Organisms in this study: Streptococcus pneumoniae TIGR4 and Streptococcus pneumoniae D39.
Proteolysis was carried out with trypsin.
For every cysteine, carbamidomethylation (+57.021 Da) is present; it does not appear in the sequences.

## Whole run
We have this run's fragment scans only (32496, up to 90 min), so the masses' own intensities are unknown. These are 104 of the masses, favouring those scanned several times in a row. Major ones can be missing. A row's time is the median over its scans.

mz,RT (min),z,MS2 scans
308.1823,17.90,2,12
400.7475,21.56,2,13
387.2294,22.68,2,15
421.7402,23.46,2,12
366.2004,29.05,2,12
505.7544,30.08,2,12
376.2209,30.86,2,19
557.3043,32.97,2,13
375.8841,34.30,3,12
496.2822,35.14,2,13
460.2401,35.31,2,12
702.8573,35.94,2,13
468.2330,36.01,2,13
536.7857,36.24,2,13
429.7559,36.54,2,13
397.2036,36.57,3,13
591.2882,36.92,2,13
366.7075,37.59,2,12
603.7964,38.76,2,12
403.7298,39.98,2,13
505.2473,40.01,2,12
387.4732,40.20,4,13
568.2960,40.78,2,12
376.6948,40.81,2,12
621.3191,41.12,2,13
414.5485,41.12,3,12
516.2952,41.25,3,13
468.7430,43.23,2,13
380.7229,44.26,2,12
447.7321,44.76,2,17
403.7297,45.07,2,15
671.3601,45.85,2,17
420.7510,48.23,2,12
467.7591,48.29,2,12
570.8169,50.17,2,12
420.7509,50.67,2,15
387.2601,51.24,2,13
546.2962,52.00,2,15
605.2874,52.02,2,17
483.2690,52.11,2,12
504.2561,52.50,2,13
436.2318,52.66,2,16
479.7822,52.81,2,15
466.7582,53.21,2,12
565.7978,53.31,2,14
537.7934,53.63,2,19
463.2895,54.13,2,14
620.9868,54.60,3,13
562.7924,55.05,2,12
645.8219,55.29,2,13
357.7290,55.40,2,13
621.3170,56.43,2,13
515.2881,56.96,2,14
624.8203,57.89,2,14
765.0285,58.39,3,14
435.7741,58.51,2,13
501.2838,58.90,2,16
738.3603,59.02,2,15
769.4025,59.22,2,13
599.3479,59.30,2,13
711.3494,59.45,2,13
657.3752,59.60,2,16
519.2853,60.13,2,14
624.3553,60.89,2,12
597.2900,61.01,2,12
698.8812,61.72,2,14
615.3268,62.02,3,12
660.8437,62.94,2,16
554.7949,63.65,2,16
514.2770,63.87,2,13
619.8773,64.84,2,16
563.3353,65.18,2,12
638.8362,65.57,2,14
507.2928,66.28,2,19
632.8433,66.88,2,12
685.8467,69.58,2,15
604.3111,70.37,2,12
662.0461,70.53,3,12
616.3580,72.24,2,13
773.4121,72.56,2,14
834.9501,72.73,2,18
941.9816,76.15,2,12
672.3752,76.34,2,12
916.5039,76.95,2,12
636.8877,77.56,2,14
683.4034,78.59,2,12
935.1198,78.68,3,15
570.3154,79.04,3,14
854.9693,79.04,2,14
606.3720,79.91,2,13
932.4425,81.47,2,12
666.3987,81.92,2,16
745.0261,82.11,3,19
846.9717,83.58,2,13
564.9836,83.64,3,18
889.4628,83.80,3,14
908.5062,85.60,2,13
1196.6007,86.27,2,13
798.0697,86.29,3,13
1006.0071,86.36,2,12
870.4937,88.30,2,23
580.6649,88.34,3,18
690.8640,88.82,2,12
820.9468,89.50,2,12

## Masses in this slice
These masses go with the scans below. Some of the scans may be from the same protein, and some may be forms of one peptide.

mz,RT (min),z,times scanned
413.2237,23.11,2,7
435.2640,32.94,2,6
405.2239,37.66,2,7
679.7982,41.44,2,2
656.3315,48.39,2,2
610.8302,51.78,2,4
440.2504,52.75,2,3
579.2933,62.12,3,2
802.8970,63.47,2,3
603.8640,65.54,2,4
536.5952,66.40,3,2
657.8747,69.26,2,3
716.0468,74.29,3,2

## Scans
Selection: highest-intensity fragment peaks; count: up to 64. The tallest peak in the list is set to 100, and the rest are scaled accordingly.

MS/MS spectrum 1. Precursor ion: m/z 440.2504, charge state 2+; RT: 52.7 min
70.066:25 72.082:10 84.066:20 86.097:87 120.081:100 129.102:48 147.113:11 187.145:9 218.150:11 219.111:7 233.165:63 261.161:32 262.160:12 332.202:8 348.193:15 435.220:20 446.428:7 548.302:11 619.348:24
Candidate sequences: {"LFALSSNK": 0.99}
Source protein: Ribose-phosphate pyrophosphokinase 1 (prs1, P65239)
Fragment matches: 120.08 (imm F), 86.10 (imm L/I), 233.17 (a2), 129.10 (y1-18), 261.16 (b2), 619.35 (b6), 435.22 (y4), 348.19 (y3), 548.30 (y5), 147.11 (y1), 332.20 (b3)

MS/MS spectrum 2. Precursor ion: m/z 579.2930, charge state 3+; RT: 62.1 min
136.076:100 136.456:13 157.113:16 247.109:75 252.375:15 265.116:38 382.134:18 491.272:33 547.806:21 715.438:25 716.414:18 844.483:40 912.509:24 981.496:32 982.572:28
Candidate sequences: {"EYADYLHEDLAIRK": 0.60}
Source protein: Small ribosomal subunit protein uS3 (rpsC, Q04MN0), if the peptide is right
Fragment matches: 136.08 (imm Y), 844.48 (y7), 265.12 (a2), 491.27 (y8^2+), 715.44 (y6), 382.13 (internal HED)

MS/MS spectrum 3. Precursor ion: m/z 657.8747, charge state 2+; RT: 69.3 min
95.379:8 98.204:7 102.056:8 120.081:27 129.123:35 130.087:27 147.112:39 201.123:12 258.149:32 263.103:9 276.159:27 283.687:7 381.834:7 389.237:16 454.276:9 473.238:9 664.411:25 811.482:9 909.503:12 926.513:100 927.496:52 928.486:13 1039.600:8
Candidate sequences: {"RPLSPLFDIEK": 0.99}
Source protein: Ribose-phosphate pyrophosphokinase 1 (prs1, P65239)
Fragment matches: 926.51 (b8), 147.11 (y1), 258.15 (y2-18), 120.08 (imm F), 276.16 (y2), 130.09 (y1-17), 664.41 (b6), 389.24 (y3), 201.12 (internal LS), 263.10 (internal FD), 454.28 (b4), 473.24 (internal PLFD), 811.48 (b7), 1039.60 (b9), 102.06 (imm E)

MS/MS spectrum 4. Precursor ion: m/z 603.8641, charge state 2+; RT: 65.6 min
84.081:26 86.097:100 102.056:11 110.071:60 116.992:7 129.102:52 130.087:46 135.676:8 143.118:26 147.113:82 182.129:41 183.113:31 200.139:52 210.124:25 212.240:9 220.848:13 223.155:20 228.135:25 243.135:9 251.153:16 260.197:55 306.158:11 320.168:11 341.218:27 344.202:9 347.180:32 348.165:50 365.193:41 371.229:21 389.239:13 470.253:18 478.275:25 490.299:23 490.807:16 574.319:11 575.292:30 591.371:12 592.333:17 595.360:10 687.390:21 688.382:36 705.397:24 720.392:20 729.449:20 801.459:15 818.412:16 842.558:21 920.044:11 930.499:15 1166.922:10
Candidate sequences: {"QVHINIIEIK": 0.99}
Source protein: Small ribosomal subunit protein uS3 (rpsC, Q04MN0)
Fragment matches: 86.10 (imm L/I), 147.11 (y1), 110.07 (imm H), 260.20 (y2), 129.10 (y1-18), 200.14 (a2), 348.17 (b3-17), 130.09 (y1-17), 365.19 (b3), 688.38 (b6-17), 347.18 (b3-18), 575.29 (b5-17), 341.22 (internal INI), 84.08 (imm K-17), 210.12 (b2-18), 228.14 (b2), 478.28 (b4), 705.40 (b6), 490.30 (y8^2+), 687.39 (b6-18), 371.23 (y3-18), 729.45 (y6), 930.50 (b8-17), 801.46 (b7-17), 389.24 (y3), 102.06 (imm E), 243.14 (internal IE), 344.20 (b6-18^2+)

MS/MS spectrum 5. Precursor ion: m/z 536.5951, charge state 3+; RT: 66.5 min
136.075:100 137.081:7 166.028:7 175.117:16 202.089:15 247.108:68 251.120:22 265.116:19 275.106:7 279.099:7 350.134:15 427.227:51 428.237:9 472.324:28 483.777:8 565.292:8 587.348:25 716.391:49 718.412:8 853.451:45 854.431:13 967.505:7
Candidate sequences: {"EYADYLHEDLAIR": 0.99}
Source protein: Small ribosomal subunit protein uS3 (rpsC, Q04MN0)
Fragment matches: 136.08 (imm Y), 427.23 (y7^2+), 716.39 (y6), 853.45 (y7), 472.32 (y4), 587.35 (y5), 265.12 (a2), 175.12 (y1), 350.13 (internal YAD), 483.78 (y8^2+), 275.11 (b2-18), 279.10 (internal DY)

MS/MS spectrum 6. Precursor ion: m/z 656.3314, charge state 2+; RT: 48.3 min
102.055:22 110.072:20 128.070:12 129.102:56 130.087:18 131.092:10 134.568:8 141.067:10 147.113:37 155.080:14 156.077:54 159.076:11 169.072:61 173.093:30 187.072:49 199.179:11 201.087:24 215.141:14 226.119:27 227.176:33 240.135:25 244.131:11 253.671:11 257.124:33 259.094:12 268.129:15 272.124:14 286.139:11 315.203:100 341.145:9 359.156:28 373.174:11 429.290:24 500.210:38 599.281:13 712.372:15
Candidate sequences: {"DKDLQLVGGETH": 0.98}
Source protein: Pyrrolidone-carboxylate peptidase (pcp, Q04L55)
Fragment matches: 156.08 (y1), 500.21 (y5), 257.12 (y2), 359.16 (b3), 226.12 (b2-18), 102.06 (imm E), 110.07 (imm H), 712.37 (y7), 599.28 (y6), 244.13 (b2), 341.15 (b3-18)

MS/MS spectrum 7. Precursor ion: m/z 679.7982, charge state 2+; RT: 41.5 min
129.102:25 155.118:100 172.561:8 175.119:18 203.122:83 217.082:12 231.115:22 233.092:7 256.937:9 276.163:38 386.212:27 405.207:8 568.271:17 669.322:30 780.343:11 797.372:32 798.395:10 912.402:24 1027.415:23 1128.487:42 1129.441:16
Candidate sequences: {"VMTDDQTYETR": 0.99}
Source protein: Thioredoxin reductase (trxB, A0A0H2ZQI7)
Fragment matches: 203.12 (a2), 1128.49 (y9), 276.16 (y2), 797.37 (y6), 669.32 (y5), 912.40 (y7), 1027.42 (y8), 231.12 (b2), 175.12 (y1), 568.27 (y4), 217.08 (internal TD), 780.34 (y6-17), 405.21 (y3), 233.09 (internal MT)

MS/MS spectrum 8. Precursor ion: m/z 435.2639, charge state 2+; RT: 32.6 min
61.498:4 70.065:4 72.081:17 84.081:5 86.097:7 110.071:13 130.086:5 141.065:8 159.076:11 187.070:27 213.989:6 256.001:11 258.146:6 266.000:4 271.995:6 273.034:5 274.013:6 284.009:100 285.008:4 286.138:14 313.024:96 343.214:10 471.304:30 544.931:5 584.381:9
Candidate sequences: {"GEVLPARK": 0.90}
Source protein: Small ribosomal subunit protein uS3 (rpsC, Q04MN0)
Fragment matches: 471.30 (y4), 187.07 (b2), 72.08 (imm V), 286.14 (b3), 159.08 (a2), 584.38 (y5), 86.10 (imm L/I), 258.15 (a3), 84.08 (imm K-17), 130.09 (y1-17), 70.07 (imm P)

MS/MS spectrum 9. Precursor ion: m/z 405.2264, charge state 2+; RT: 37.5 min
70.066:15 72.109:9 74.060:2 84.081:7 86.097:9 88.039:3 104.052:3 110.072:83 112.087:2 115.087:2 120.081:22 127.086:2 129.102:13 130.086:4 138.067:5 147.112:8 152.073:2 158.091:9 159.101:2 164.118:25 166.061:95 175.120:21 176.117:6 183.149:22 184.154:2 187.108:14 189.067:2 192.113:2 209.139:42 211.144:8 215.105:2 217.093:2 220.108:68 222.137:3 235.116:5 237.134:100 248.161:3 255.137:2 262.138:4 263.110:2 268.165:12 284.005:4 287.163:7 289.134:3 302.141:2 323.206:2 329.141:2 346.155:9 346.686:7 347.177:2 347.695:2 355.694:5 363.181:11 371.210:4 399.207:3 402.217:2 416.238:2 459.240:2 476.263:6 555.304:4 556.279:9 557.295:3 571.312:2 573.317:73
Candidate sequences: {"VHPIGMR": 0.98}
Source protein: Small ribosomal subunit protein uS3 (rpsC, Q04MN0)
Fragment matches: 237.13 (b2), 110.07 (imm H), 573.32 (y5), 209.14 (a2), 183.15 (internal PI-28), 175.12 (y1), 70.07 (imm P), 268.17 (internal PIG), 363.18 (y3), 86.10 (imm L/I), 346.16 (y3-17), 158.09 (y1-17), 211.14 (internal PI), 287.16 (y5^2+), 476.26 (y4), 355.69 (y6^2+), 399.21 (internal PIGM), 104.05 (imm M), 289.13 (y2-17), 112.09 (imm R-17), 189.07 (internal GM), 184.15 (internal PI-28 isotope), 347.18 (y6-17^2+), 459.24 (y4-17)

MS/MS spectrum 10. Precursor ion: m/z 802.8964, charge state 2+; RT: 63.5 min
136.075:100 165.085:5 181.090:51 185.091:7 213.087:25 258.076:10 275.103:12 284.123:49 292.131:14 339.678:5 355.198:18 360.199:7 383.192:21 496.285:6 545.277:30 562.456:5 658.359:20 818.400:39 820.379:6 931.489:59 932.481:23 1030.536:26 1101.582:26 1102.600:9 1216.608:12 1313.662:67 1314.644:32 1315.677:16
Candidate sequences: {"YQPDAVLCIGQAGGR": 0.99}
Source protein: Pyrrolidone-carboxylate peptidase (pcp, Q04L55)
Fragment matches: 136.08 (imm Y), 1313.66 (y13), 931.49 (y9), 284.12 (internal PDA), 818.40 (y8), 545.28 (y6), 1101.58 (y11), 1030.54 (y10), 213.09 (internal PD), 383.19 (internal PDAV), 658.36 (y7), 292.13 (b2), 275.10 (b2-17), 1216.61 (y12), 185.09 (internal PD-28), 360.20 (y4)

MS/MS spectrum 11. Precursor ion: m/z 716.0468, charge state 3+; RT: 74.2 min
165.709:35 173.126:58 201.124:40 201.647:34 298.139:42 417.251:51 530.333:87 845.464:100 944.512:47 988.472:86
Candidate sequences: {"TKEQVESGEITVDSILAQAK": 0.60}
Source protein: Exported hydrophilic protein (SPD_1241, A0A0H2ZQC9), if the peptide is right
Fragment matches: 845.46 (y8), 530.33 (y5), 988.47 (b9), 417.25 (y4), 201.12 (y2-17)

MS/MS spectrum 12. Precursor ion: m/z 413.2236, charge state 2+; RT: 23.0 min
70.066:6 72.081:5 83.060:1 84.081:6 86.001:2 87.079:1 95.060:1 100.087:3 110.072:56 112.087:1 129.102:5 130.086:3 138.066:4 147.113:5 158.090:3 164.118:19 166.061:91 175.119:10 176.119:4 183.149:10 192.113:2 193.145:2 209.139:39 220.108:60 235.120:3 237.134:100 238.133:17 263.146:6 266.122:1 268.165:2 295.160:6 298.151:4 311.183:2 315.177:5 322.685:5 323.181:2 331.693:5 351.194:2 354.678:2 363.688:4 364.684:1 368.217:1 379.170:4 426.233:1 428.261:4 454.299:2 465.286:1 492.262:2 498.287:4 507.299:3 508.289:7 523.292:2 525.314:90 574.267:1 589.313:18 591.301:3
Relative to scan 9, the neutral mass is about 15.99 Da heavier. The peaks in common include scan 9's b2 and y1. Shifted by that mass, divided by the ion's charge: scan 9's y3 to 379.17, y4 to 492.26, y5 to 589.31, y5^2+ to 295.16, y6^2+ to 363.69.
Candidate sequences: {"VHPIGM(+15.99)R": 0.99}
Source protein: Small ribosomal subunit protein uS3 (rpsC, Q04MN0)
Fragment matches: 237.13 (b2), 525.31 (y5-64), 110.07 (imm H), 209.14 (a2), 589.31 (y5), 175.12 (y1), 70.07 (imm P), 295.16 (y5^2+), 72.08 (imm V), 315.18 (y3-64), 331.69 (y6-64^2+), 379.17 (y3), 363.69 (y6^2+), 428.26 (y4-64), 158.09 (y1-17), 268.17 (internal PIG), 492.26 (y4), 112.09 (imm R-17)

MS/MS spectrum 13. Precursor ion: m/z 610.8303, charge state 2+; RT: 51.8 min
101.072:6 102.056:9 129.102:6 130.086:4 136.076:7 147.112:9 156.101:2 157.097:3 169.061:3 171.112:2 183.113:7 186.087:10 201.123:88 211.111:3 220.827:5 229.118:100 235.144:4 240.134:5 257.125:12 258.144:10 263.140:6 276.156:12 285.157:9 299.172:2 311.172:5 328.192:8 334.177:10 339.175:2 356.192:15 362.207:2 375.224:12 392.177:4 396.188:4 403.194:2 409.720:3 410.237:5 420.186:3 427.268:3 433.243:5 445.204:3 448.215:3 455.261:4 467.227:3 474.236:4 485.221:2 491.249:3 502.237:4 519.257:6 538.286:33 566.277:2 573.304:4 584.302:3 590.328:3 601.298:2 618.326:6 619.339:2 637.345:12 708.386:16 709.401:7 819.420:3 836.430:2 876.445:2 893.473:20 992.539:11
Candidate sequences: {"VEVGQAVYVEK": 0.99}
Source protein: Large ribosomal subunit protein bL21 (rplU, Q04KI4)
Fragment matches: 229.12 (b2), 201.12 (a2), 538.29 (y4), 893.47 (y8), 708.39 (y6), 356.19 (internal VGQA), 637.35 (y5), 375.22 (y3), 257.13 (internal GQA), 276.16 (y2), 992.54 (y9), 258.14 (y2-18), 334.18 (internal AVY), 186.09 (internal GQ), 147.11 (y1), 285.16 (internal VGQ), 102.06 (imm E), 328.19 (b3), 136.08 (imm Y), 129.10 (y1-18), 263.14 (internal VY), 101.07 (imm Q), 433.24 (internal AVYV), 235.14 (internal VY-28), 130.09 (y1-17), 819.42 (y7-17), 584.30 (b6), 157.10 (internal VG), 491.25 (internal VYVE), 211.11 (b2-18), 409.72 (y7-18^2+), 362.21 (internal VYV), 619.34 (y5-18), 299.17 (internal QAV), 876.45 (y8-17), 171.11 (internal AV)

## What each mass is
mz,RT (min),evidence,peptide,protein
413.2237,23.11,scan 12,VHPIGM(+15.99)R,rpsC
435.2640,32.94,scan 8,GEVLPARK,rpsC
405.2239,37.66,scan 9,VHPIGMR,rpsC
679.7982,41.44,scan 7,VMTDDQTYETR,trxB
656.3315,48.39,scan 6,DKDLQLVGGETH,pcp
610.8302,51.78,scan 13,VEVGQAVYVEK,rplU
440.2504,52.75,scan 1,LFALSSNK,prs1
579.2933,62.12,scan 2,EYADYLHEDLAIRK (uncertain),"rpsC, if the peptide is right"
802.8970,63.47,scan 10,YQPDAVLCIGQAGGR,pcp
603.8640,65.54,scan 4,QVHINIIEIK,rpsC
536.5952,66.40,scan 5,EYADYLHEDLAIR,rpsC
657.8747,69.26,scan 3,RPLSPLFDIEK,prs1
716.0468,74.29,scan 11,TKEQVESGEITVDSILAQAK (uncertain),"Exported hydrophilic protein (A0A0H2ZQC9), if the peptide is right"

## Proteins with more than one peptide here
- Scans 1 and 3: 2 peptides of Ribose-phosphate pyrophosphokinase 1 (prs1, P65239). These scans cover residues 8-15 and 310-320 of its 322 residues.
- Scans 4, 5, 8, 9 and 12: 4 peptides of Small ribosomal subunit protein uS3 (rpsC, Q04MN0). These scans cover residues 5-11, 27-39, 97-106 and 204-211 of its 217 residues. Scan 2 may belong here too.
- Scans 6 and 10: 2 peptides of Pyrrolidone-carboxylate peptidase (pcp, Q04L55). These scans cover residues 58-72 and 203-214 of its 214 residues.